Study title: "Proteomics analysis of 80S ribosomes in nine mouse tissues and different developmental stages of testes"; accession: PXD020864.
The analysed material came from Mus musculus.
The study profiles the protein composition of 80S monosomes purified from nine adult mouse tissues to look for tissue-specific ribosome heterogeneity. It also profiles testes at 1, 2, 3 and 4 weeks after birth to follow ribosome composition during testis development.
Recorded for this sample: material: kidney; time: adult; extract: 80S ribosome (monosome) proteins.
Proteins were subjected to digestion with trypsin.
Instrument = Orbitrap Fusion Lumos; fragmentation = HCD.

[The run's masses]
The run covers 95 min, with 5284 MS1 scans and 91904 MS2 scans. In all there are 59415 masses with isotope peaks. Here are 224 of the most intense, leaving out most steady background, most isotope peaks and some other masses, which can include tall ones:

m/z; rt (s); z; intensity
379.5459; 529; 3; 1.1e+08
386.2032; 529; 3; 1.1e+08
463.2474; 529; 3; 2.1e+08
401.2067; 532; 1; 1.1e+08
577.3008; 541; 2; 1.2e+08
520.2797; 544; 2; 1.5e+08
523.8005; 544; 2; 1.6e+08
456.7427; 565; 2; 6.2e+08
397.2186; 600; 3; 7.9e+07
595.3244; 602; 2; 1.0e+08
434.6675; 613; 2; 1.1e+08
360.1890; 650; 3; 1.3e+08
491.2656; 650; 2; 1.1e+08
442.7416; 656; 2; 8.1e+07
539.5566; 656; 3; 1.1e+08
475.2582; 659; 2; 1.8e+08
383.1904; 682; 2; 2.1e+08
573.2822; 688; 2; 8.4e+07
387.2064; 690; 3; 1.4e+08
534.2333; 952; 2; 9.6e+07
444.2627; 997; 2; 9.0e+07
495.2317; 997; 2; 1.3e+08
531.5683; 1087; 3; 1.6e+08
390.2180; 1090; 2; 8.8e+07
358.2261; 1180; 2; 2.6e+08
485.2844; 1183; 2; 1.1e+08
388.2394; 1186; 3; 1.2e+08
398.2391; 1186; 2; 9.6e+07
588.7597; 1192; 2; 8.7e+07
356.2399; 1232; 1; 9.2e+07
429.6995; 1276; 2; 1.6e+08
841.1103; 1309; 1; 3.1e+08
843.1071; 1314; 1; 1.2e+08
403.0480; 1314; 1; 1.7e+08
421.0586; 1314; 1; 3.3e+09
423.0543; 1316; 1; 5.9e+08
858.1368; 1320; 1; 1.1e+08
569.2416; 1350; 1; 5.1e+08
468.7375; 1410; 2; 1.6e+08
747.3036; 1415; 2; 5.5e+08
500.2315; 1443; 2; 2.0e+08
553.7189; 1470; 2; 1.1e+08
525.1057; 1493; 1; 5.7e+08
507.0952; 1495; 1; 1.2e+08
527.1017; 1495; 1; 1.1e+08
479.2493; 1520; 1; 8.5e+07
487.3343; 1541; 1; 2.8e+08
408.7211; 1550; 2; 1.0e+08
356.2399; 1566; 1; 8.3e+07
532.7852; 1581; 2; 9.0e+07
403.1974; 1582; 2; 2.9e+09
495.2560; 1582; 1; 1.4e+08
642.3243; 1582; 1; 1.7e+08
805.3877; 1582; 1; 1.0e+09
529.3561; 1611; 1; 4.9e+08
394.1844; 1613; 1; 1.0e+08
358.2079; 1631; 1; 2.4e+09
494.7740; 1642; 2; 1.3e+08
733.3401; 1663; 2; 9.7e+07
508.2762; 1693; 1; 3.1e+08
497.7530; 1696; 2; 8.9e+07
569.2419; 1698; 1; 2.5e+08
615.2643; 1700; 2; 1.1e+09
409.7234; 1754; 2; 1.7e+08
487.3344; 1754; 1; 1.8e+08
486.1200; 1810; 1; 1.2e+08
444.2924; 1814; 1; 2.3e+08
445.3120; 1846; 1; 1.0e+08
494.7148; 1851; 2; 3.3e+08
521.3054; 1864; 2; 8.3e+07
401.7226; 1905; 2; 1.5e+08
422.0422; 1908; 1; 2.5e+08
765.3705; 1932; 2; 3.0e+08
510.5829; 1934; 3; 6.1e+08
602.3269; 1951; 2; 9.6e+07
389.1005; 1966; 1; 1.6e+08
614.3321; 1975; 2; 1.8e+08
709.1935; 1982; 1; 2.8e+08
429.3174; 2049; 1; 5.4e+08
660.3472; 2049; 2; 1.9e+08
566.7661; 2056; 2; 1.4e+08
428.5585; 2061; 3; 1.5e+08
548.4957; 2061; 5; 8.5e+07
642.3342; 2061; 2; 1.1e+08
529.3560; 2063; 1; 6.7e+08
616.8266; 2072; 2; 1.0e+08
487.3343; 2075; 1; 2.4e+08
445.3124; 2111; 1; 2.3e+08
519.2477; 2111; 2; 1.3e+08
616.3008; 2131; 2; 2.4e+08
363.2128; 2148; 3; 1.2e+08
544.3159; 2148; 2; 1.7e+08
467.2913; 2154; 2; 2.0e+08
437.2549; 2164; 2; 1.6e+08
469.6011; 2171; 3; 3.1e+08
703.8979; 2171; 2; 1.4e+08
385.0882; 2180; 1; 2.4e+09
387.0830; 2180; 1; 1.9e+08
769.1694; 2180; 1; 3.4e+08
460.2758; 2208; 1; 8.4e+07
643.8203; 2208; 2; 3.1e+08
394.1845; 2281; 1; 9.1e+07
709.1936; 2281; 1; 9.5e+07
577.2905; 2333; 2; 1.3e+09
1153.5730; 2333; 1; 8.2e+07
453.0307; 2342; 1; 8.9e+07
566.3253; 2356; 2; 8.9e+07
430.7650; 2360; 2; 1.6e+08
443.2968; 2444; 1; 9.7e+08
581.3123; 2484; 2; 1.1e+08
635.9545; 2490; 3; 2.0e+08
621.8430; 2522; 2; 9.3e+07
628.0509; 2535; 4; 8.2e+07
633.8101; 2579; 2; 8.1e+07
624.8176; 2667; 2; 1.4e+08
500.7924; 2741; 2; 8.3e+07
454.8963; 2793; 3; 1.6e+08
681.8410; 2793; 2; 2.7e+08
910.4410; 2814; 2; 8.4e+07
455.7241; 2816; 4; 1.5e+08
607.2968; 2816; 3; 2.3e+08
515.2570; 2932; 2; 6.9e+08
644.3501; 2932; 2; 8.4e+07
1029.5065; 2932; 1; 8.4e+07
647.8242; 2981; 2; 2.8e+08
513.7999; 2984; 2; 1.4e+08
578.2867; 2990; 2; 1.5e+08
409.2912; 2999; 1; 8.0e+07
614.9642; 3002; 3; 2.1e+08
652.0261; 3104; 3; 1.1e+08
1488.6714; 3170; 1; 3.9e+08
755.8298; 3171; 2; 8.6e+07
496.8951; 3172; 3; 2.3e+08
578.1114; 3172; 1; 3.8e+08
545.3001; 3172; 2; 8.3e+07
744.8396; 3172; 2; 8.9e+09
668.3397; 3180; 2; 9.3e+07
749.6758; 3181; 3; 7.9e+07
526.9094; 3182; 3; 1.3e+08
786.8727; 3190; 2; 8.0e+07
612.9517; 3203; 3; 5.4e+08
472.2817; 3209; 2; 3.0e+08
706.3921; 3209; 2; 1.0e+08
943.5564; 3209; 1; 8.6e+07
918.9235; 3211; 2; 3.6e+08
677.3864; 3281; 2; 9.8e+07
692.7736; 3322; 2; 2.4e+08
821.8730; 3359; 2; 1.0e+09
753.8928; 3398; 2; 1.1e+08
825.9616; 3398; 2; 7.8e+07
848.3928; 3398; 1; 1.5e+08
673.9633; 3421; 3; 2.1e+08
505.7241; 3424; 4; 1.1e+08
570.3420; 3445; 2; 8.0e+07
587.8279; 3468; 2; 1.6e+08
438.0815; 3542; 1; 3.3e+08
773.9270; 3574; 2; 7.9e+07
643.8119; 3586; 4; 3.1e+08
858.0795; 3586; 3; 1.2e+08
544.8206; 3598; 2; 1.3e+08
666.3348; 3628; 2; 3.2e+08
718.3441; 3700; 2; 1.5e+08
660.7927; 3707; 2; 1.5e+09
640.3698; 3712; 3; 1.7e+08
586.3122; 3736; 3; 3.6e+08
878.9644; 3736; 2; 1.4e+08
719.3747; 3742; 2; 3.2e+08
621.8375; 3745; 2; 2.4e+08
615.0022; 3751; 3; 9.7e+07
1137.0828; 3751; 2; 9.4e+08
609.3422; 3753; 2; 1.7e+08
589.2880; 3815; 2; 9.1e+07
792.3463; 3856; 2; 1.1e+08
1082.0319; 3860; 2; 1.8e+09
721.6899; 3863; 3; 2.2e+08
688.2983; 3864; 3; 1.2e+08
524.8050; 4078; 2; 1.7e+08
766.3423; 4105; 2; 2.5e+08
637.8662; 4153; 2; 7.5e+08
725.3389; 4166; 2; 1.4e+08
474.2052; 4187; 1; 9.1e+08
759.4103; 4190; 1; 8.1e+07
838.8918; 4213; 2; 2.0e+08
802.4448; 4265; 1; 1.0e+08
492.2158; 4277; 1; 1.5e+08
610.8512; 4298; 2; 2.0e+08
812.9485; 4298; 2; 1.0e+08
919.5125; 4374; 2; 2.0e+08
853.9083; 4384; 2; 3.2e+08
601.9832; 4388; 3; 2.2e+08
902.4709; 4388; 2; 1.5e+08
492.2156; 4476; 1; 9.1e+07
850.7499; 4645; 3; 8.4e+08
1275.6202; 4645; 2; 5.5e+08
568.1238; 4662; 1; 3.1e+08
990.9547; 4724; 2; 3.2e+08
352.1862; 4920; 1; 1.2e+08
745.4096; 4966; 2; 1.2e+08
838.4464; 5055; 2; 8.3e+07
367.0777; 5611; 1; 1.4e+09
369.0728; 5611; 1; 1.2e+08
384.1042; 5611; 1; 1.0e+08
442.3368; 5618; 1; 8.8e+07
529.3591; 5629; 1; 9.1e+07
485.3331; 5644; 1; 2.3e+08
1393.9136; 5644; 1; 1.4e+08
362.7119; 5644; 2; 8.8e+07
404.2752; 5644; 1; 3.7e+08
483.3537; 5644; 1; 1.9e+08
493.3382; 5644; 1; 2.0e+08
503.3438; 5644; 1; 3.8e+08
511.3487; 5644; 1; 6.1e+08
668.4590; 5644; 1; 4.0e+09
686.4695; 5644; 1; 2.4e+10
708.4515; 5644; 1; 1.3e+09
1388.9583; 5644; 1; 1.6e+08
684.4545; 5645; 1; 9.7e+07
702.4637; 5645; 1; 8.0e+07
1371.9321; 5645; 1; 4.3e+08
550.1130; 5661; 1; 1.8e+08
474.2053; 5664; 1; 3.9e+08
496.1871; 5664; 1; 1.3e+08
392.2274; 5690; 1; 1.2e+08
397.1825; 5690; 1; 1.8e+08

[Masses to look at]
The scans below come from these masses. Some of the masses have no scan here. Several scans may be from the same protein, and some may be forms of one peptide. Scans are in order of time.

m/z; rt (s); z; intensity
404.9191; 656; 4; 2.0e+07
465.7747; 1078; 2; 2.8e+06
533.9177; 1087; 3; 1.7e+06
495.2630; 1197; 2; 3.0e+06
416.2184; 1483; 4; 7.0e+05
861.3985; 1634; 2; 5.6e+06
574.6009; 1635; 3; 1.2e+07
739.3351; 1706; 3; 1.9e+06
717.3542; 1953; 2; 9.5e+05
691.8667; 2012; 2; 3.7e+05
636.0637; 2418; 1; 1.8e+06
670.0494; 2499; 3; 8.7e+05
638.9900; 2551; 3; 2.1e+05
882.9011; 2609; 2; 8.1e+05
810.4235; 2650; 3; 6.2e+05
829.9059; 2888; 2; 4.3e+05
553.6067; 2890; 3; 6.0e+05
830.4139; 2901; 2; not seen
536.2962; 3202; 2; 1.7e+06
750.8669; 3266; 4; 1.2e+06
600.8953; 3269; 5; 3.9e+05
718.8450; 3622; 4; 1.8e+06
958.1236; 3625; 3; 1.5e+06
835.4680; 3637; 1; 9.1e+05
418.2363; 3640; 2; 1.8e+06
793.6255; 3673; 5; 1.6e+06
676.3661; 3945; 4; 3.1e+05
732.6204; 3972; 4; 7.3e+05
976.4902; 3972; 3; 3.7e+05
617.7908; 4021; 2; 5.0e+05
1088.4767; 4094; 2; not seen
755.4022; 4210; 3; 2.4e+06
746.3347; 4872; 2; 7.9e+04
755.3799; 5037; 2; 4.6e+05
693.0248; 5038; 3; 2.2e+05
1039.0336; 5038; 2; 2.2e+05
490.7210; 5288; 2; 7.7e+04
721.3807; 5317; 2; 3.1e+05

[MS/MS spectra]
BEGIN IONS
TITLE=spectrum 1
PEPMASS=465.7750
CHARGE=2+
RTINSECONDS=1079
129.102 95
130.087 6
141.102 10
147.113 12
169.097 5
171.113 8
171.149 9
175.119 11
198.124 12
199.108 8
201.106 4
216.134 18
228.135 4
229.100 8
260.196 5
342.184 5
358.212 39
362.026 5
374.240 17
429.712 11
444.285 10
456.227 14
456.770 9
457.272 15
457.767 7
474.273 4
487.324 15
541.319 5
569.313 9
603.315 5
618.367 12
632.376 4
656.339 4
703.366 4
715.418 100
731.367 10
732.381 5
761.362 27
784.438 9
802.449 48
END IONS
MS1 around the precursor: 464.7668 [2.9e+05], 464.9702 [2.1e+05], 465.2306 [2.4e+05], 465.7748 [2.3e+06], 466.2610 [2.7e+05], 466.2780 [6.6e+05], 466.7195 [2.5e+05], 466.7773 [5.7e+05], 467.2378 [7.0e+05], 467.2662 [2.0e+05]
First choice: KSPMINLK
Confidence: 99%
Other contenders: none
Protein: N-acetyltransferase family 8 member 3 (Nat8f3, Q9JIY8) (or a close relative)
Ion assignments: y1 = 147.113, y2 = 260.196, y3 = 374.240, y4 = 487.324, y5 = 618.367, y6 = 715.418, y6^2 = 358.212, y7 = 802.449, b2 = 216.134, b7 = 784.438, y1-H2O = 129.102, y1-NH3 = 130.087, b2-H2O = 198.124, b2-NH3 = 199.108, precursor-H2O^2 = 456.770, PM-CO internal = 201.106, IN internal = 228.135, PM internal = 229.100, PMI internal = 342.184, PMIN internal = 456.227, PMINL internal = 569.313

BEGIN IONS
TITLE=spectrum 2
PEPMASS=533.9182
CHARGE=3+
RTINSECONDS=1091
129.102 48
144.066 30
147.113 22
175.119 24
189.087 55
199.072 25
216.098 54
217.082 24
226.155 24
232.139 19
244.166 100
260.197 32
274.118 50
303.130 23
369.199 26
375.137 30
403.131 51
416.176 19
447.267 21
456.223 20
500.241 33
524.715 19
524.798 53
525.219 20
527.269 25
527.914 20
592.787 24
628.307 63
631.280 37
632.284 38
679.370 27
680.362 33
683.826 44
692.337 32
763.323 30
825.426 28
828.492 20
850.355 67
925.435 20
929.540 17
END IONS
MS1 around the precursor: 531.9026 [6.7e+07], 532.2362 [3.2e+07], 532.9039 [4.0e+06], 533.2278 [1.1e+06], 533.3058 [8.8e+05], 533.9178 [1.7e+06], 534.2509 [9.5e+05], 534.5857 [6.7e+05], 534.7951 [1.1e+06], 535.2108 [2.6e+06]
First choice: DTQAMKEMHFHPK
Confidence: 99%
Other contenders: none
Protein: Pyruvate carboxylase, mitochondrial (Pc, Q05920)
Ion assignments: y1 = 147.113, y2 = 244.166, y7 = 925.435, y8^2 = 527.269, y9^2 = 592.787, y10^2 = 628.307, y11^2 = 692.337, b2 = 217.082, b4 = 416.176, y1-H2O = 129.102, y2-H2O = 226.155, y11-NH3^2 = 683.826, b2-H2O = 199.072, a2 = 189.087, precursor-H2O^3 = 527.914

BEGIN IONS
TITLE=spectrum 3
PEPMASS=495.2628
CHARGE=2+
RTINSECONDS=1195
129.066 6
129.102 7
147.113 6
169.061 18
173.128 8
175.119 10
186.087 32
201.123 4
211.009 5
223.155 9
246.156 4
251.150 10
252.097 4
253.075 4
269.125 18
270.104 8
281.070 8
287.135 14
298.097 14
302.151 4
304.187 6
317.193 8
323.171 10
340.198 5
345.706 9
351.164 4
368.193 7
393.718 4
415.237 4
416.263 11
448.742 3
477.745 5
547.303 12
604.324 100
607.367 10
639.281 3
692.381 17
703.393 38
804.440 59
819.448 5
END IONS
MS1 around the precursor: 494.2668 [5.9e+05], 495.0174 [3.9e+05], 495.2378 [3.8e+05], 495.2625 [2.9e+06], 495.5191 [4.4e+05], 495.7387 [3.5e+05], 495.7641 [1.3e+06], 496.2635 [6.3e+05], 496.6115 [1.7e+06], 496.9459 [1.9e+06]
First choice: GQTVGMVAAR
Confidence: 99%
Other contenders: none
Protein: N-acetyltransferase family 8 member 3 (Nat8f3, Q9JIY8) (or a close relative)
Ion assignments: y1 = 175.119, y2 = 246.156, y3 = 317.193, y4 = 416.263, y5 = 547.303, y6 = 604.324, y7 = 703.393, y8 = 804.440, b2 = 186.087, b3 = 287.135, y8-H2O^2 = 393.718, b2-NH3 = 169.061, b3-H2O = 269.125, b4-H2O = 368.193, TV-CO internal = 173.128, TV internal = 201.123, MVA internal = 302.151

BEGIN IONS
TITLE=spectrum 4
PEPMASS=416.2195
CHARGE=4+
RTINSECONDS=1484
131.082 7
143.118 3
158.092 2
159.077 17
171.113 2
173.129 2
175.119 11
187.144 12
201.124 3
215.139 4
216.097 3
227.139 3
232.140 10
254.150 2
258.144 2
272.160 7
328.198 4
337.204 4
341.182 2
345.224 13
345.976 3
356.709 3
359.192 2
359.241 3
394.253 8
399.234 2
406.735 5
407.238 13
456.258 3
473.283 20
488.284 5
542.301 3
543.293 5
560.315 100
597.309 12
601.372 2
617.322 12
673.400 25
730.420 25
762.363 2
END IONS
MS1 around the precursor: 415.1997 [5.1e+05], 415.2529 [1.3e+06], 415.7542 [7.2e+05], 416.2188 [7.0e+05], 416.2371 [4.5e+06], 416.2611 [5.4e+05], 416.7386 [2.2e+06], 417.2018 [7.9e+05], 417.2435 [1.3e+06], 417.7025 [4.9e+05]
First choice: LTNHMINLQPSHTR
Confidence: 60%
Other contenders: other, probability 40%
Protein: NADH-ubiquinone oxidoreductase chain 4 (Mtnd4, P03911), if the peptide is right
Ion assignments: y1 = 175.119, y5 = 597.309, b2 = 215.139, y1-NH3 = 158.092, a2 = 187.144
Likely co-fragmented peptide: TGLSQLGR, 2+, precursor 416.24. Ions: b2 = 159.077, y2 = 232.140, b3 = 272.160, y3 = 345.224, b4 = 359.192, y4 = 473.283, y5 = 560.315, y6 = 673.400, y7 = 730.420

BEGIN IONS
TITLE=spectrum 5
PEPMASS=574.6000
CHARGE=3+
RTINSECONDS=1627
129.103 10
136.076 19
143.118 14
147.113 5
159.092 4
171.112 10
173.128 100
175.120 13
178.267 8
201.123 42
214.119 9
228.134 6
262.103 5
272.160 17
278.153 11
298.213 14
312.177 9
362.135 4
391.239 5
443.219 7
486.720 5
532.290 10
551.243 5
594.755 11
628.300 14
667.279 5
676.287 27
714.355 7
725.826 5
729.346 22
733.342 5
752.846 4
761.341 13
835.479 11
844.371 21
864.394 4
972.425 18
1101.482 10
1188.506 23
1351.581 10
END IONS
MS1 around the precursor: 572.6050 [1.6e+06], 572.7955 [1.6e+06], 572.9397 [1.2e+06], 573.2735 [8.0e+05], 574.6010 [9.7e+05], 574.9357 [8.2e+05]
First choice: TVAVYSEQDTGQMHR
Confidence: 99%
Other contenders: none
Protein: Pyruvate carboxylase, mitochondrial (Pc, Q05920)
Ion assignments: y1 = 175.120, y2 = 312.177, y3 = 443.219, y5 = 628.300, y6 = 729.346, y7 = 844.371, y8 = 972.425, y8^2 = 486.720, y9 = 1101.482, y9^2 = 551.243, y10 = 1188.506, y10^2 = 594.755, y11 = 1351.581, y11^2 = 676.287, y12^2 = 725.826, y13^2 = 761.341, b2 = 201.123, b3 = 272.160, y11-H2O^2 = 667.279, a2 = 173.128, VA-CO internal = 143.118, VA internal = 171.112, imm(Y) = 136.076

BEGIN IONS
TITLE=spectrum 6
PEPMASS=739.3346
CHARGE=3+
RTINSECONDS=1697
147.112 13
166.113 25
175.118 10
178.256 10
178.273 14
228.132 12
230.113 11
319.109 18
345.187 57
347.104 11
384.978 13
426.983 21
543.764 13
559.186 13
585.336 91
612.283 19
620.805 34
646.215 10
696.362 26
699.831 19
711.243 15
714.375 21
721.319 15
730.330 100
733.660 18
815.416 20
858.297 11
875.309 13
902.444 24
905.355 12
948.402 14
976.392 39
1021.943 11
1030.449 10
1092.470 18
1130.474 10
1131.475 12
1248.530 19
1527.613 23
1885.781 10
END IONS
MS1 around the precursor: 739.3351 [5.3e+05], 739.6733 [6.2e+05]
First choice: (ac)-MERTEESAPGPGGADAASERR
Confidence: 90%
Other contenders: none
Protein: Multidrug and toxin extrusion protein 1 (Slc47a1, Q8K0H1)
Ion assignments: y1 = 175.118, y2^2 = 166.113, y6^2 = 345.187, y11^2 = 543.764, y13^2 = 620.805, y15^2 = 699.831, b7 = 905.355, b8 = 976.392, b10 = 1130.474, b15 = 1527.613, b19 = 1885.781, y13-NH3^2 = 612.283, a8 = 948.402, precursor-NH3^3 = 733.660, AAS internal = 230.113, b10 13C = 1131.475

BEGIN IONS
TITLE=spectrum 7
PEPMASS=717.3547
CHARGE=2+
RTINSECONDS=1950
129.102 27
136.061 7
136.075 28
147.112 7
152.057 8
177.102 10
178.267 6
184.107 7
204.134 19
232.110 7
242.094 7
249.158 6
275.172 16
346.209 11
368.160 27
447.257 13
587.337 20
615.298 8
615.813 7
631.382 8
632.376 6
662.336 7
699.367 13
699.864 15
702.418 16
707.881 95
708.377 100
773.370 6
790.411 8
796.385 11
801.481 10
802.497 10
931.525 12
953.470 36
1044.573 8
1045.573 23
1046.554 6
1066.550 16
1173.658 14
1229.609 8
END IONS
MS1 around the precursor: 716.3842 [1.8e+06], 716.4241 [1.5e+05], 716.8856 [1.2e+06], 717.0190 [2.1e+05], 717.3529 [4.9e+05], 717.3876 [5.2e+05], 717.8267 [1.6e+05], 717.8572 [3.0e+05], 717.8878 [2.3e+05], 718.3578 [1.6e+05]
First choice: GFYIYQEGSKNK
Confidence: 99%
Other contenders: none
Protein: Trifunctional enzyme subunit alpha, mitochondrial (Hadha, Q8BMS1)
Ion assignments: y1 = 147.112, y6 = 662.336, y7 = 790.411, y8 = 953.470, y9 = 1066.550, y10 = 1229.609, b3 = 368.160, y1-H2O = 129.102, y7-NH3 = 773.370, a2 = 177.102, imm(Y) = 136.075
Likely co-fragmented peptide: QMKNEVAALTAAGK, 2+, precursor 716.38. Ions: y2 = 204.134, y3 = 275.172, y4 = 346.209, y5 = 447.257, y9 = 801.481

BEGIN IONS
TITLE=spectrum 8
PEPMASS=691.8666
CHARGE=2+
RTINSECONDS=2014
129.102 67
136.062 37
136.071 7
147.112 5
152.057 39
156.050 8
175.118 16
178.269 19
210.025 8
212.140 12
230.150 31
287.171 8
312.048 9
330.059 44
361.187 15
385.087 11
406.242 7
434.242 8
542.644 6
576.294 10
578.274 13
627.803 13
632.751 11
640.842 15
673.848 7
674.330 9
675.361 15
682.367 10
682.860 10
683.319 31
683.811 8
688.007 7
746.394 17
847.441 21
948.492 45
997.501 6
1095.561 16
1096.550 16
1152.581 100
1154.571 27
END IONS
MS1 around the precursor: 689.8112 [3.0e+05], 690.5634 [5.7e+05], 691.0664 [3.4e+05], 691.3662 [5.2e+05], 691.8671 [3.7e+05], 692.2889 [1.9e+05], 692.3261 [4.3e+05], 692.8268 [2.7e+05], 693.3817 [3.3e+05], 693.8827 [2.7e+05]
First choice: TKGFTTAVQC(cam)LR via the M+1 peak
Confidence: 99%
Other contenders: none
Protein: 1-acyl-sn-glycerol-3-phosphate acyltransferase gamma (Agpat3, Q9D517)
Ion assignments: y1 = 175.118, y4 = 576.294, y5 = 675.361, y6 = 746.394, y7 = 847.441, y8 = 948.492, y9 = 1095.561, y10 = 1152.581, y11^2 = 640.842, b2 = 230.150, b3 = 287.171, b4 = 434.242, b2-H2O = 212.140, a4 = 406.242, precursor-H2O^2 = 682.367, precursor-NH3^2 = 682.860

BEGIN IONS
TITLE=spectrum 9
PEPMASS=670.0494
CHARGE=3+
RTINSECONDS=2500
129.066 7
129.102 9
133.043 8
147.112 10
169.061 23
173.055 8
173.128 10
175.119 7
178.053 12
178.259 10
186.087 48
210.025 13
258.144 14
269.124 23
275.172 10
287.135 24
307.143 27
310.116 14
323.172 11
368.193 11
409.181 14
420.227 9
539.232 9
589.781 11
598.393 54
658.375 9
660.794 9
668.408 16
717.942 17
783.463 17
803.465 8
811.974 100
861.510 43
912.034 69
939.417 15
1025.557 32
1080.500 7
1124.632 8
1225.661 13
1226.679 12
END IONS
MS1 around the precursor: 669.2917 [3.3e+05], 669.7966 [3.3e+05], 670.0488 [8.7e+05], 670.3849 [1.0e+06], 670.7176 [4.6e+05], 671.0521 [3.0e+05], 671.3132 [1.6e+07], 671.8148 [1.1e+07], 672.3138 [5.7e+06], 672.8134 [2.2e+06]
First choice: GQTVGMVAARPVKDPLLQK
Confidence: 99%
Other contenders: none
Protein: N-acetyltransferase family 8 member 3 (Nat8f3, Q9JIY8) (or a close relative)
Ion assignments: y1 = 147.112, y2 = 275.172, y5 = 598.393, y12^2 = 668.408, y13^2 = 717.942, y14^2 = 783.463, y15^2 = 811.974, y16^2 = 861.510, y17^2 = 912.034, b2 = 186.087, b3 = 287.135, y1-H2O = 129.102, y2-NH3 = 258.144, y15-NH3^2 = 803.465, b2-NH3 = 169.061, b3-H2O = 269.124, b4-H2O = 368.193

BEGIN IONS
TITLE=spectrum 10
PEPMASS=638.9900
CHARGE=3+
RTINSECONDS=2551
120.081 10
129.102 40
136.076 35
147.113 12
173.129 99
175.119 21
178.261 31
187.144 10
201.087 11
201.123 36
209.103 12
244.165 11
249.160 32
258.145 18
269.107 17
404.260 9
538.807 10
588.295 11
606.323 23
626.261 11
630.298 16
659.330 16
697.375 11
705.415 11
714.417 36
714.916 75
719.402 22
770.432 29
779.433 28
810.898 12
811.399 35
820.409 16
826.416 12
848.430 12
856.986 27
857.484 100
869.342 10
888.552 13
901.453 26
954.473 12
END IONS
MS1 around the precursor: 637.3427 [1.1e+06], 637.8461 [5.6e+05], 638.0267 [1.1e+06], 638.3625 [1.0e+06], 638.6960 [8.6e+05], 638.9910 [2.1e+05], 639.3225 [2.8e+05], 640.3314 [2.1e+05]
First choice: LYQEKDALQEMYKQK
Confidence: 90%
Other contenders: none
Protein: 1-acyl-sn-glycerol-3-phosphate acyltransferase gamma (Agpat3, Q9D517)
Ion assignments: y1 = 147.113, y5 = 697.375, y6 = 826.416, y7 = 954.473, y14^2 = 901.453, b7 = 848.430, y1-H2O = 129.102, y2-NH3 = 258.145, y13-H2O^2 = 810.898, y13-NH3^2 = 811.399, a2 = 249.160, imm(Y) = 136.076

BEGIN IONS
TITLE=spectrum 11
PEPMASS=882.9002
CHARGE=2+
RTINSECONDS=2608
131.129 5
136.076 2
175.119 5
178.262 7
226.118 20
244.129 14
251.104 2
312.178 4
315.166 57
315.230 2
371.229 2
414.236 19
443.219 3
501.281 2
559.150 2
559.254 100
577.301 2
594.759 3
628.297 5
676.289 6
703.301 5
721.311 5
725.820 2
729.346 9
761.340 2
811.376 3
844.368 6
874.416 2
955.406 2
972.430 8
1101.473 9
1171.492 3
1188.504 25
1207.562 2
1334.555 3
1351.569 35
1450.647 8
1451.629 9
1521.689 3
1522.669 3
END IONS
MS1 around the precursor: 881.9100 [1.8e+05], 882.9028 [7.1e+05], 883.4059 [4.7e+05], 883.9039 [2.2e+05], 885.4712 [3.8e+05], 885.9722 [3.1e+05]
Compared with scan 5, the neutral mass is about 43.01 Da heavier. Recurring here: scan 5's y8, y9, y10, y10^2, y11, y11^2, y12^2 and y13^2. Moved by the same mass: that scan's b2 to 244.129, b3 to 315.166.
First choice: (carb)-TVAVYSEQDTGQMHR
Confidence: 90%
Other contenders: none
Protein: Pyruvate carboxylase, mitochondrial (Pc, Q05920)
Ion assignments: y1 = 175.119, y2 = 312.178, y3 = 443.219, y5 = 628.297, y6 = 729.346, y7 = 844.368, y8 = 972.430, y9 = 1101.473, y10 = 1188.504, y10^2 = 594.759, y11 = 1351.569, y11^2 = 676.289, y12 = 1450.647, y12^2 = 725.820, y13 = 1521.689, y13^2 = 761.340, b2 = 244.129, b3 = 315.166, b4 = 414.236, b5 = 577.301, y8-NH3 = 955.406, y10-NH3 = 1171.492, y11-NH3 = 1334.555, b2-H2O = 226.118, YS internal = 251.104, imm(Y) = 136.076

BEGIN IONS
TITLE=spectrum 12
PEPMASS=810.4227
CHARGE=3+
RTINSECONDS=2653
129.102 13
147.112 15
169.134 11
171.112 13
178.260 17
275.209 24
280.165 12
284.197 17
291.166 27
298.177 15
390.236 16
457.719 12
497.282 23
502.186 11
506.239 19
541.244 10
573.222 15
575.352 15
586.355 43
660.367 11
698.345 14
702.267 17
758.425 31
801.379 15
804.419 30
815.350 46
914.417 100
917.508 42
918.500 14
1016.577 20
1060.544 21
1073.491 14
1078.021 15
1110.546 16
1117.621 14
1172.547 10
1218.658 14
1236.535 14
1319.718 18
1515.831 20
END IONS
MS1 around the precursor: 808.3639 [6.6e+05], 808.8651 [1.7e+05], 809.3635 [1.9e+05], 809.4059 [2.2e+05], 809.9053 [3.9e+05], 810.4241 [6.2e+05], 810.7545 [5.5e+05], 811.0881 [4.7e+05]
First choice: GC(cam)FHAEIVPVTTTVLNDKGDKK
Confidence: 99%
Other contenders: none
Protein: 3-ketoacyl-CoA thiolase B, peroxisomal (Acaa1b, Q8VCH0)
Ion assignments: y1 = 147.112, y2 = 275.209, y3 = 390.236, y5 = 575.352, y7 = 804.419, y8 = 917.508, y9 = 1016.577, y10 = 1117.621, y11 = 1218.658, y12 = 1319.718, y12^2 = 660.367, y14 = 1515.831, y14^2 = 758.425, b4 = 502.186, b5 = 573.222, b6 = 702.267, b7 = 815.350, b8 = 914.417, b8^2 = 457.719, b9^2 = 506.239, b10 = 1110.546, b20^2 = 1078.021, y1-H2O = 129.102, b13-H2O^2 = 698.345, PVT-H2O internal = 280.165, PVT internal = 298.177

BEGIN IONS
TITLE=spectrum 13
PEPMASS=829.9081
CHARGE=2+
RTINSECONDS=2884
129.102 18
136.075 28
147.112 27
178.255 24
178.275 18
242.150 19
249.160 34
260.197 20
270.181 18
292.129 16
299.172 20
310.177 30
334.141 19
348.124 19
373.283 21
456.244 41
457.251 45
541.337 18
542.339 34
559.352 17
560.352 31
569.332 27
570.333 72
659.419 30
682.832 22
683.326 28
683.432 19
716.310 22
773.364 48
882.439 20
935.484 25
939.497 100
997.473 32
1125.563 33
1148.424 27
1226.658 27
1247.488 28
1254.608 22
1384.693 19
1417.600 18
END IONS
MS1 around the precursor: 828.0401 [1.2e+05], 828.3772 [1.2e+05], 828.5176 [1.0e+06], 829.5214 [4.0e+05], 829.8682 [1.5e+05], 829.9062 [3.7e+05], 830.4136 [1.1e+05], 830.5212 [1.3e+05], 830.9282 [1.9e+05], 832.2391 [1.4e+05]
First choice: LYQEKDALQEMYK
Confidence: 99%
Other contenders: none
Protein: 1-acyl-sn-glycerol-3-phosphate acyltransferase gamma (Agpat3, Q9D517)
Ion assignments: y1 = 147.112, y2 = 310.177, y7 = 882.439, y8 = 997.473, y9 = 1125.563, y10 = 1254.608, y12^2 = 773.364, y1-H2O = 129.102, y11-H2O^2 = 682.832, y11-NH3^2 = 683.326, a2 = 249.160, imm(Y) = 136.075

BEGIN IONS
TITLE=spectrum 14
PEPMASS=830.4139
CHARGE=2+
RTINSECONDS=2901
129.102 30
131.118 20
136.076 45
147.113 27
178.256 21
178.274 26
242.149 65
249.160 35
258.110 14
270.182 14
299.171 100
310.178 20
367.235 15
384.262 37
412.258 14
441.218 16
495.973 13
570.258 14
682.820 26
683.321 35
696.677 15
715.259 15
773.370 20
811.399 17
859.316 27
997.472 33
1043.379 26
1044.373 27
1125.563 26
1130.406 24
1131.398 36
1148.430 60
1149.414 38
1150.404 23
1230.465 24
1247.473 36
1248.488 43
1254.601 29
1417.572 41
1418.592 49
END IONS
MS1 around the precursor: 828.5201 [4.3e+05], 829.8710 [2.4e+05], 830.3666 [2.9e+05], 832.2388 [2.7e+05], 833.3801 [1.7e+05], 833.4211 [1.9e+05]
First choice: LYQEKDALQEMYK via the M+1 peak
Confidence: 90%
Other contenders: none
Protein: 1-acyl-sn-glycerol-3-phosphate acyltransferase gamma (Agpat3, Q9D517)
Ion assignments: y1 = 147.113, y2 = 310.178, y3 = 441.218, y4 = 570.258, y6 = 811.399, y8 = 997.472, y9 = 1125.563, y10 = 1254.601, y12^2 = 773.370, y1-H2O = 129.102, y11-H2O^2 = 682.820, y11-NH3^2 = 683.321, a2 = 249.160, imm(Y) = 136.076

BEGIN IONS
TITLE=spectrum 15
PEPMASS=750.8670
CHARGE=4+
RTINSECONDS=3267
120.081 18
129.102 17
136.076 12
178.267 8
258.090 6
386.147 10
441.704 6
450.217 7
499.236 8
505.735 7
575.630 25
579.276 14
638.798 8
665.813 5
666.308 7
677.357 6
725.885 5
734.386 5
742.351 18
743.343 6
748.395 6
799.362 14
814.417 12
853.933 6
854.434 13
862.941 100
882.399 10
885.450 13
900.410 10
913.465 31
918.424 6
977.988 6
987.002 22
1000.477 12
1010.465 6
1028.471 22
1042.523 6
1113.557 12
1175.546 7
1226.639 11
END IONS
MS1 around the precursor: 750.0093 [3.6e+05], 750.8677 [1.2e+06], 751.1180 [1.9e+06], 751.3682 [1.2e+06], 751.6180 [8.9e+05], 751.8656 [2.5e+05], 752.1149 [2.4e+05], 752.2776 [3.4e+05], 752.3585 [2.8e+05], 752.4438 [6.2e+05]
First choice: KYESAYGTQFTPC(cam)QLLLDHANNSSKK
Confidence: 99%
Other contenders: none
Protein: Trifunctional enzyme subunit alpha, mitochondrial (Hadha, Q8BMS1)
Ion assignments: y6 = 677.357, y7 = 748.395, y8 = 885.450, y9 = 1000.477, y10 = 1113.557, y11 = 1226.639, y13^2 = 734.386, y14^2 = 814.417, y15^2 = 862.941, y15^3 = 575.630, y16^2 = 913.465, y17^2 = 987.002, b5 = 579.276, b6 = 742.351, b7 = 799.362, b8 = 900.410, b9 = 1028.471, b10 = 1175.546, b11^2 = 638.798, y1-H2O = 129.102, y13-NH3^2 = 725.885, y15-H2O^2 = 853.933, y15-NH3^2 = 854.434, y17-H2O^2 = 977.988, y18-NH3^2 = 1042.523, b8-H2O = 882.399, b8-H2O^2 = 441.704, b9-H2O = 1010.465, b9-H2O^2 = 505.735, PC(cam) internal = 258.090, PC(cam)Q internal = 386.147, PC(cam)QL internal = 499.236, imm(F) = 120.081, imm(Y) = 136.076

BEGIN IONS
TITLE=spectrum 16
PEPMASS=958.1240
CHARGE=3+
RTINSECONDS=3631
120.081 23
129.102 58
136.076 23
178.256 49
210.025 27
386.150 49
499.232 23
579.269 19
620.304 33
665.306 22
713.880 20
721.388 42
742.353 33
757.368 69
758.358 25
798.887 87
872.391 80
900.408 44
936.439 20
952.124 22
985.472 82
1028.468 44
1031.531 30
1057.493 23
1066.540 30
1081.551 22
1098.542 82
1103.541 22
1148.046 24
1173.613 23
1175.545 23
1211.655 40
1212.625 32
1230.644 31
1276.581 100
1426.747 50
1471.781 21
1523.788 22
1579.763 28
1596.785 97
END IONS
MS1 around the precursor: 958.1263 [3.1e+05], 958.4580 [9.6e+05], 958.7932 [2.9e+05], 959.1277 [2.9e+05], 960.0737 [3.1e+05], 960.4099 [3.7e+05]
Against scan 15, this peptide measures about 128.09 Da lighter. Recurring here: scan 15's b5, b6, b8, b9 and b10. Shifted by that mass: scan 15's y7 to 620.304 (y6 here), y8 to 757.368 (y7 here), y9 to 872.391 (y8 here), y10 to 985.472 (y9 here), y11 to 1098.542 (y10 here).
First choice: KYESAYGTQFTPC(cam)QLLLDHANNSSK
Confidence: 99%
Other contenders: none
Protein: Trifunctional enzyme subunit alpha, mitochondrial (Hadha, Q8BMS1)
Ion assignments: y6 = 620.304, y7 = 757.368, y8 = 872.391, y9 = 985.472, y10 = 1098.542, y11 = 1211.655, y14 = 1596.785, y14^2 = 798.887, b5 = 579.269, b6 = 742.353, b8 = 900.408, b9 = 1028.468, b10 = 1175.545, b11 = 1276.581, y1-H2O = 129.102, y14-NH3 = 1579.763, y19-NH3^2 = 1057.493, precursor-H2O^3 = 952.124, PC(cam)Q internal = 386.150, PC(cam)QL internal = 499.232, imm(F) = 120.081, imm(Y) = 136.076

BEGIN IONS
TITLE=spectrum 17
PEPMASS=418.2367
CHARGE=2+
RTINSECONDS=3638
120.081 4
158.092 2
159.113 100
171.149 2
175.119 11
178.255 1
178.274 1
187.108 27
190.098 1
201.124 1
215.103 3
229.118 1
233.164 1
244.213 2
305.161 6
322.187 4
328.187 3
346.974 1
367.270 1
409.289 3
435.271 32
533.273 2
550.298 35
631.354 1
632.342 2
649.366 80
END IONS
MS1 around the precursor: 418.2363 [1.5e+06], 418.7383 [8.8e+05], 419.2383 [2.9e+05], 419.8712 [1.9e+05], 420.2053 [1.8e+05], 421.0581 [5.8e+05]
First choice: SVVDLFR
Confidence: 99%
Other contenders: none
Protein: N-acetyltransferase family 8 member 3 (Nat8f3, Q9JIY8) (or a close relative)
Ion assignments: y1 = 175.119, y2 = 322.187, y3 = 435.271, y4 = 550.298, y5 = 649.366, b2 = 187.108, y1-NH3 = 158.092, y2-NH3 = 305.161, y4-NH3 = 533.273, y5-H2O = 631.354, y5-NH3 = 632.342, a2 = 159.113, DL-CO internal = 201.124, VD internal = 215.103, DL internal = 229.118, VDL internal = 328.187, imm(F) = 120.081

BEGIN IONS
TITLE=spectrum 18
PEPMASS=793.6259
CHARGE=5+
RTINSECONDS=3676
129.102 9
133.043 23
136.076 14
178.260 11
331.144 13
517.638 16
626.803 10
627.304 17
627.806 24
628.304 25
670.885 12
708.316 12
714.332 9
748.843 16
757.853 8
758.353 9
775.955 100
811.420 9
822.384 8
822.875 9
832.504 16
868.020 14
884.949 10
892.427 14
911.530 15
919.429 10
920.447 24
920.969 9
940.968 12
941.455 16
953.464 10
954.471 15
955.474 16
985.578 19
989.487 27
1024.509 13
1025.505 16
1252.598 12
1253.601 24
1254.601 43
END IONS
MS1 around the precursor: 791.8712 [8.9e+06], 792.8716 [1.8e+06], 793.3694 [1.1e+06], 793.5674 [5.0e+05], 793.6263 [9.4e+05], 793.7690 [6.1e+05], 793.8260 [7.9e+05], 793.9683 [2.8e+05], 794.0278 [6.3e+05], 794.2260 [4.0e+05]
First choice: VLKEVESVTPEHC(cam)IFASNTSALPINQIAAVSKRPEK via the M+1 peak
Confidence: 60%
Other contenders: other, probability 40%
Protein: Trifunctional enzyme subunit alpha, mitochondrial (Hadha, Q8BMS1), if the peptide is right
Ion assignments: y9 = 985.578, y12^2 = 670.885, y14^2 = 775.955, y14^3 = 517.638, y16^2 = 868.020, y17^2 = 911.530, b14^2 = 811.420, b15^2 = 884.949, y1-H2O = 129.102, b17-NH3^2 = 955.474, imm(C(cam)) = 133.043

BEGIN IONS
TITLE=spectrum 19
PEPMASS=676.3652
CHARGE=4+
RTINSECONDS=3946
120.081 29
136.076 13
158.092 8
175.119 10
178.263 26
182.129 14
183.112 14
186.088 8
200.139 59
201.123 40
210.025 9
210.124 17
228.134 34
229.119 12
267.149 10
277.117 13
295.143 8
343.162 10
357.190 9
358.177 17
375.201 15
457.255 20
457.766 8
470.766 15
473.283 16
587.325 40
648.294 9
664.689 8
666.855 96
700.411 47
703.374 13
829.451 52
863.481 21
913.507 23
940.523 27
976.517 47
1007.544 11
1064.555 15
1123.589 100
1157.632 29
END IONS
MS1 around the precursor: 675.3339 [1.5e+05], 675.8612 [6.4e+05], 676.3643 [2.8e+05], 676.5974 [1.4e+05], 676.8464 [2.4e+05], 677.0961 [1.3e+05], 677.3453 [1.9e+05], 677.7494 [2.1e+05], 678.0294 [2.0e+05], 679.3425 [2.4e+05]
First choice: ALAVSDLNRAGQRQVFFELNGQLR
Confidence: 90%
Other contenders: none
Protein: Pyruvate carboxylase, mitochondrial (Pc, Q05920)
Ion assignments: y1 = 175.119, y4 = 473.283, y5 = 587.325, y6 = 700.411, y7 = 829.451, y8 = 976.517, y9 = 1123.589, b9 = 940.523, b9^2 = 470.766, y1-NH3 = 158.092, y11-H2O^2 = 666.855, GQ internal = 186.088, LN-CO internal = 200.139, DL-CO internal = 201.123, LN internal = 228.134, DL internal = 229.119, FF-CO internal = 267.149, FE internal = 277.117, FF internal = 295.143, DLN internal = 343.162, QVF internal = 375.201, imm(F) = 120.081

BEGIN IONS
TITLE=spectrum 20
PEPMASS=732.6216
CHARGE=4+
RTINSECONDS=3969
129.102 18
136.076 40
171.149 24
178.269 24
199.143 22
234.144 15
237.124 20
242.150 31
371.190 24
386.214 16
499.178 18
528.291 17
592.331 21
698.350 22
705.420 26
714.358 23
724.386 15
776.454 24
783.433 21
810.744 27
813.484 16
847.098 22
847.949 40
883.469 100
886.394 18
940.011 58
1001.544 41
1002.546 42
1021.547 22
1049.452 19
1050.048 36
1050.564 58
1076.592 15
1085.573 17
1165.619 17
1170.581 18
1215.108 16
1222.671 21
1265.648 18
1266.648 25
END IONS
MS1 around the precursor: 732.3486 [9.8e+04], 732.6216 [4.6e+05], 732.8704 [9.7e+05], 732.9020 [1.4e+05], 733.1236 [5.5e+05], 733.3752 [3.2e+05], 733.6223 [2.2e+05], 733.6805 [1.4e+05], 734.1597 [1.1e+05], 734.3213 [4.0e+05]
First choice: AGLEQGSDAGYLAESQKFGELALTKESK
Confidence: 99%
Other contenders: none
Protein: Trifunctional enzyme subunit alpha, mitochondrial (Hadha, Q8BMS1)
Ion assignments: y2 = 234.144, y5 = 592.331, y6 = 705.420, y7 = 776.454, y11 = 1222.671, y14^2 = 783.433, y15^2 = 847.949, y16^2 = 883.469, y17^2 = 940.011, y18^2 = 1021.547, y19^2 = 1050.048, y20^2 = 1085.573, y23^2 = 1215.108, b3 = 242.150, b4 = 371.190, b10 = 886.394, b11 = 1049.452, y1-H2O = 129.102, y9-NH3 = 1001.544, imm(Y) = 136.076, y9-NH3 13C = 1002.546

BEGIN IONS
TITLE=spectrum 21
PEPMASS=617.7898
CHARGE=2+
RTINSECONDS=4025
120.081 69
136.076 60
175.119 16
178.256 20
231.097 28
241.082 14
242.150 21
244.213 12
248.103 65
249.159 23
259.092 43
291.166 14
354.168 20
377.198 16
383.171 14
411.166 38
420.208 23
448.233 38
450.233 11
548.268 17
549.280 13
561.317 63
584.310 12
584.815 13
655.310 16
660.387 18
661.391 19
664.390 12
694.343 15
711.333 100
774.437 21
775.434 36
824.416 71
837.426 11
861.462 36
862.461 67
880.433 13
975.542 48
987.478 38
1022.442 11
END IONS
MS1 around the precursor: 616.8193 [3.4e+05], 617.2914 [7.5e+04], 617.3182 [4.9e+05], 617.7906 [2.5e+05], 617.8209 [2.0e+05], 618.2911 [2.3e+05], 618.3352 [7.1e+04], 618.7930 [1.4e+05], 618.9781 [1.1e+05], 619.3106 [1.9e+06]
First choice: (carb)-GFYIYQEGSK
Confidence: 80%
Other contenders: other, probability 20%
Protein: Trifunctional enzyme subunit alpha, mitochondrial (Hadha, Q8BMS1), if the peptide is right
Ion assignments: y3 = 291.166, y4 = 420.208, y5 = 548.268, y6 = 711.333, y7 = 824.416, y8 = 987.478, b2 = 248.103, b3 = 411.166, a3 = 383.171, imm(F) = 120.081, imm(Y) = 136.076

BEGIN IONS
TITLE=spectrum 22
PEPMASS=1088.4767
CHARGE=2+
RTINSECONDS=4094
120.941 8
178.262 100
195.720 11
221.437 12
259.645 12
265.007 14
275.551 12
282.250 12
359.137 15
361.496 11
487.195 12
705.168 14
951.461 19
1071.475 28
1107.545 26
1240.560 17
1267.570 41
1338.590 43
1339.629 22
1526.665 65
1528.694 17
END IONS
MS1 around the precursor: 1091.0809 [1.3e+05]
First choice: NGSYDIGMAC(cam)GVESMTLSQR
Confidence: 90%
Other contenders: none
Protein: 3-ketoacyl-CoA thiolase B, peroxisomal (Acaa1b, Q8VCH0)
Ion assignments: y8 = 951.461, y10 = 1107.545, y11 = 1267.570, y12 = 1338.590, y14 = 1526.665

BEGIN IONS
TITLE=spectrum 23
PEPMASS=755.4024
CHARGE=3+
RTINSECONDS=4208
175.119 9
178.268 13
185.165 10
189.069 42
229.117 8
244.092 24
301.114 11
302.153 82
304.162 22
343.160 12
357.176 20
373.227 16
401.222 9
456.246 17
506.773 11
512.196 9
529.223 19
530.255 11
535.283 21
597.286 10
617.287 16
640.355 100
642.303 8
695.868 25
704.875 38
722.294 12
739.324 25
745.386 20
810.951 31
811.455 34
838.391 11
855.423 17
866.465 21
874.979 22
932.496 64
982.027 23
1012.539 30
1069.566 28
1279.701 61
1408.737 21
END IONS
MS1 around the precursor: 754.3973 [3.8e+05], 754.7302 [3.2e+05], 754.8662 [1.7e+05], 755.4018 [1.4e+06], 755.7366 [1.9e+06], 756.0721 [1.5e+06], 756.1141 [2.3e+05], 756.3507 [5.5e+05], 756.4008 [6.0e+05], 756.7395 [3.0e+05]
First choice: MGLVDQLVEPLGPGIKSPEER
Confidence: 99%
Other contenders: none
Protein: Trifunctional enzyme subunit alpha, mitochondrial (Hadha, Q8BMS1)
Ion assignments: y1 = 175.119, y2 = 304.162, y4 = 530.255, y5 = 617.287, y6 = 745.386, y9 = 1012.539, y9^2 = 506.773, y10 = 1069.566, y10^2 = 535.283, y12 = 1279.701, y12^2 = 640.355, y13 = 1408.737, y13^2 = 704.875, y15^2 = 810.951, y16^2 = 874.979, y17^2 = 932.496, y18^2 = 982.027, b2 = 189.069, b3 = 302.153, b4 = 401.222, y13-H2O^2 = 695.868, y16-NH3^2 = 866.465, a4 = 373.227, VE internal = 229.117, DQ internal = 244.092, VDQ internal = 343.160, DQL internal = 357.176, LVDQ internal = 456.246, y15^2 13C = 811.455

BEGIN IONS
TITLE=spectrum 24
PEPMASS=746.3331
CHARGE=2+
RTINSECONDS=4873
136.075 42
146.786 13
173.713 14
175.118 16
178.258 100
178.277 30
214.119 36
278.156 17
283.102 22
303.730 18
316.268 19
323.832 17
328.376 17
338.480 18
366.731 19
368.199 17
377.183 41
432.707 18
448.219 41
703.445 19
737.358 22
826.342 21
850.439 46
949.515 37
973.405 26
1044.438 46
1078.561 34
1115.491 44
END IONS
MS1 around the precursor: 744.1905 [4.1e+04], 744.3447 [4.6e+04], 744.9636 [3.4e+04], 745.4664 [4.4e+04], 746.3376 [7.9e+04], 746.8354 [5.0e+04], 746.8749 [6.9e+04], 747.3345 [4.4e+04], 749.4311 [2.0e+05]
First choice: (carb)-GLYAAFDC(cam)TATMK
Confidence: 90%
Other contenders: none
Protein: Pyruvate carboxylase, mitochondrial (Pc, Q05920)
Ion assignments: y2 = 278.156, y7 = 826.342, y8 = 973.405, y9 = 1044.438, y10 = 1115.491, b2 = 214.119, b3 = 377.183, b4 = 448.219, imm(Y) = 136.075

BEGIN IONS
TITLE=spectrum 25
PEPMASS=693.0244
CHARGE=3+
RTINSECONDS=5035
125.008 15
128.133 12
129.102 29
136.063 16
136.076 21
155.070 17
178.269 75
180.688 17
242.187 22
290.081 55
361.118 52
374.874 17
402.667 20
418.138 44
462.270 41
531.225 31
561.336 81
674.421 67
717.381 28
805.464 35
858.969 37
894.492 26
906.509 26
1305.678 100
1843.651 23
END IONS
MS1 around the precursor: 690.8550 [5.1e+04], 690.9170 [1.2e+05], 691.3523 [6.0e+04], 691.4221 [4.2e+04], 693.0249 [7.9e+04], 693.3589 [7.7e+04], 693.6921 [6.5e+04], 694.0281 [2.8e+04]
First choice: (carb)-DMAGLLKPAAC(cam)TMLVSSLR
Confidence: 90%
Other contenders: none
Protein: Pyruvate carboxylase, mitochondrial (Pc, Q05920)
Ion assignments: y4 = 462.270, y5 = 561.336, y6 = 674.421, y7 = 805.464, y8 = 906.509, y12 = 1305.678, y13^2 = 717.381, y16^2 = 858.969, y17^2 = 894.492, b2 = 290.081, b3 = 361.118, b4 = 418.138, b5 = 531.225, LK internal = 242.187

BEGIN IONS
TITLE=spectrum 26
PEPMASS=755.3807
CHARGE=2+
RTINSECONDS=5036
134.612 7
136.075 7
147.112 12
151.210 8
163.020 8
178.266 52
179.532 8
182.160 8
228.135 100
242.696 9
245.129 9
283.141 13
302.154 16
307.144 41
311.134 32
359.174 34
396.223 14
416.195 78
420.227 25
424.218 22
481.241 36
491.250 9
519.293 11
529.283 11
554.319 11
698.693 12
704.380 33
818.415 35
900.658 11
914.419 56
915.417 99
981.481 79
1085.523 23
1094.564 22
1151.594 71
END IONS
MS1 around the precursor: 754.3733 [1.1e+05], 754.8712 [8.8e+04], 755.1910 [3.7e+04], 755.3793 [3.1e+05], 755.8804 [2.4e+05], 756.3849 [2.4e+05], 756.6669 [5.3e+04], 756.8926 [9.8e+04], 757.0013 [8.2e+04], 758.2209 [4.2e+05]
First choice: (carb)-ALMGLYNGQVLC(cam)K
Confidence: 90%
Other contenders: none
Protein: Trifunctional enzyme subunit alpha, mitochondrial (Hadha, Q8BMS1)
Ion assignments: y1 = 147.112, y2 = 307.144, y3 = 420.227, y4 = 519.293, y6 = 704.380, y7 = 818.415, y8 = 981.481, y8^2 = 491.250, y9 = 1094.564, y10 = 1151.594, b2 = 228.135, b3 = 359.174, b4 = 416.195, b5 = 529.283, LMG internal = 302.154, imm(Y) = 136.075

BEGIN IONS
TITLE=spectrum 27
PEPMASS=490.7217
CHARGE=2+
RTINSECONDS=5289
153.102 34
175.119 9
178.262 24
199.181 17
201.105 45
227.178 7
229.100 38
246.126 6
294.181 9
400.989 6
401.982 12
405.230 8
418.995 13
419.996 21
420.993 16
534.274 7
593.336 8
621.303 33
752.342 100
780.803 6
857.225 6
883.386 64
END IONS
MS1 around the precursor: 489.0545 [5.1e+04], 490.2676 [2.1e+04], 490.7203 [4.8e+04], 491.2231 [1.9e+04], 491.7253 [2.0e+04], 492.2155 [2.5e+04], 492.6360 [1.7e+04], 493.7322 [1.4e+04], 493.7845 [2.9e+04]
First choice: PMMSEVMR
Confidence: 99%
Other contenders: none
Protein: Trifunctional enzyme subunit alpha, mitochondrial (Hadha, Q8BMS1)
Ion assignments: y1 = 175.119, y3 = 405.230, y4 = 534.274, y5 = 621.303, y6 = 752.342, y7 = 883.386, b2 = 229.100, a2 = 201.105

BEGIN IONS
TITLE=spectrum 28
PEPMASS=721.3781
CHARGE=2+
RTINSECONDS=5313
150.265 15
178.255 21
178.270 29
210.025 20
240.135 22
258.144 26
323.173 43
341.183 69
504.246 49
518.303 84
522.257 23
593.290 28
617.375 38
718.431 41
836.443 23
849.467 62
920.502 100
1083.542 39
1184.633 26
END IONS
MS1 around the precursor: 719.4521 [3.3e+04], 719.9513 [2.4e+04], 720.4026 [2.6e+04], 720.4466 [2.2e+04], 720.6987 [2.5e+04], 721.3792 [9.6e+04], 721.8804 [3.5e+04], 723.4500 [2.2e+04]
First choice: (carb)-LTTYAMTVPFVR
Confidence: 90%
Other contenders: none
Protein: Trifunctional enzyme subunit alpha, mitochondrial (Hadha, Q8BMS1)
Ion assignments: y4 = 518.303, y5 = 617.375, y6 = 718.431, y7 = 849.467, y8 = 920.502, y10 = 1184.633, b2 = 258.144, b4 = 522.257, b5 = 593.290, b2-H2O = 240.135, b3-H2O = 341.183, b4-H2O = 504.246

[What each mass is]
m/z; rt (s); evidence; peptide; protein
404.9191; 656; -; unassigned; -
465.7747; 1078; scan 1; KSPMINLK; Nat8f3 (or a close relative)
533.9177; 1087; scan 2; DTQAMKEMHFHPK; Pc
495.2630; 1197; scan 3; GQTVGMVAAR; Nat8f3 (or a close relative)
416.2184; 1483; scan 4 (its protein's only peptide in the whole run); LTNHMINLQPSHTR (uncertain); Mtnd4, if the peptide is right (rests on one peptide)
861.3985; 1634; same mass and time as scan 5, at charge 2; TVAVYSEQDTGQMHR; Pc
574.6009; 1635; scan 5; TVAVYSEQDTGQMHR; Pc
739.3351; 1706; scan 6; (ac)-MERTEESAPGPGGADAASERR; Slc47a1
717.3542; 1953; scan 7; GFYIYQEGSKNK; Hadha
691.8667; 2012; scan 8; TKGFTTAVQC(cam)LR via the M+1 peak; Agpat3
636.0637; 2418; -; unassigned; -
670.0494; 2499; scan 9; GQTVGMVAARPVKDPLLQK; Nat8f3 (or a close relative)
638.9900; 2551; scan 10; LYQEKDALQEMYKQK; Agpat3
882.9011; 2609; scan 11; (carb)-TVAVYSEQDTGQMHR; Pc
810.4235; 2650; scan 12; GC(cam)FHAEIVPVTTTVLNDKGDKK; Acaa1b
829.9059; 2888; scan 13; LYQEKDALQEMYK; Agpat3
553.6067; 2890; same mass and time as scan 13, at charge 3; LYQEKDALQEMYK; Agpat3
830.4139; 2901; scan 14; LYQEKDALQEMYK via the M+1 peak; Agpat3
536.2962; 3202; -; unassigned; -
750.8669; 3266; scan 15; KYESAYGTQFTPC(cam)QLLLDHANNSSKK; Hadha
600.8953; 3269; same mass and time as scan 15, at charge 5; KYESAYGTQFTPC(cam)QLLLDHANNSSKK; Hadha
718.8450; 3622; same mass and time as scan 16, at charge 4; KYESAYGTQFTPC(cam)QLLLDHANNSSK; Hadha
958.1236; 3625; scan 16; KYESAYGTQFTPC(cam)QLLLDHANNSSK; Hadha
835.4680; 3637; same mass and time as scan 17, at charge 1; SVVDLFR; Nat8f3 (or a close relative)
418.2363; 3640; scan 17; SVVDLFR; Nat8f3 (or a close relative)
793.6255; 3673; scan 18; VLKEVESVTPEHC(cam)IFASNTSALPINQIAAVSKRPEK via the M+1 peak (uncertain); Hadha, if the peptide is right
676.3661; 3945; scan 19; ALAVSDLNRAGQRQVFFELNGQLR; Pc
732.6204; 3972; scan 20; AGLEQGSDAGYLAESQKFGELALTKESK; Hadha
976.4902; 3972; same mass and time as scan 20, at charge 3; AGLEQGSDAGYLAESQKFGELALTKESK; Hadha
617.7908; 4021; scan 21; (carb)-GFYIYQEGSK (uncertain); Hadha, if the peptide is right
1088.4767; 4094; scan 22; NGSYDIGMAC(cam)GVESMTLSQR; Acaa1b
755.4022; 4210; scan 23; MGLVDQLVEPLGPGIKSPEER; Hadha
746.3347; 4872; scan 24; (carb)-GLYAAFDC(cam)TATMK; Pc
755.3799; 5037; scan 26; (carb)-ALMGLYNGQVLC(cam)K; Hadha
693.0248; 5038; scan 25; (carb)-DMAGLLKPAAC(cam)TMLVSSLR; Pc
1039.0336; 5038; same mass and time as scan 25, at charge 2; (carb)-DMAGLLKPAAC(cam)TMLVSSLR; Pc
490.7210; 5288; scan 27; PMMSEVMR; Hadha
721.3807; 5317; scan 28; (carb)-LTTYAMTVPFVR; Hadha

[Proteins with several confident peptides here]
- Scans 1, 3, 9 and 17: 4 peptides of N-acetyltransferase family 8 member 3 (Nat8f3, Q9JIY8). These scans cover residues 16-22, 116-134 and 209-216 of its 226 residues. Each could also come from a close relative.
- Scans 2, 5, 11, 19, 24 and 25: 5 peptides of Pyruvate carboxylase, mitochondrial (Pc, Q05920). These scans cover residues 63-77, 742-760, 843-855, 1062-1085 and 1091-1103 of its 1178 residues.
- Scans 7, 15, 16, 20, 23, 26, 27 and 28: 8 peptides of Trifunctional enzyme subunit alpha, mitochondrial (Hadha, Q8BMS1). These scans cover residues 215-235, 268-279, 310-350, 553-560, 635-646 and 735-760 of its 763 residues. Scans 18 and 21 may belong here too.
- Scans 8, 10, 13 and 14: 3 peptides of 1-acyl-sn-glycerol-3-phosphate acyltransferase gamma (Agpat3, Q9D517). These scans cover residues 208-219 and 277-291 of its 376 residues.
- Scans 12 and 22: 2 peptides of 3-ketoacyl-CoA thiolase B, peroxisomal (Acaa1b, Q8VCH0). These scans cover residues 139-158 and 217-238 of its 424 residues.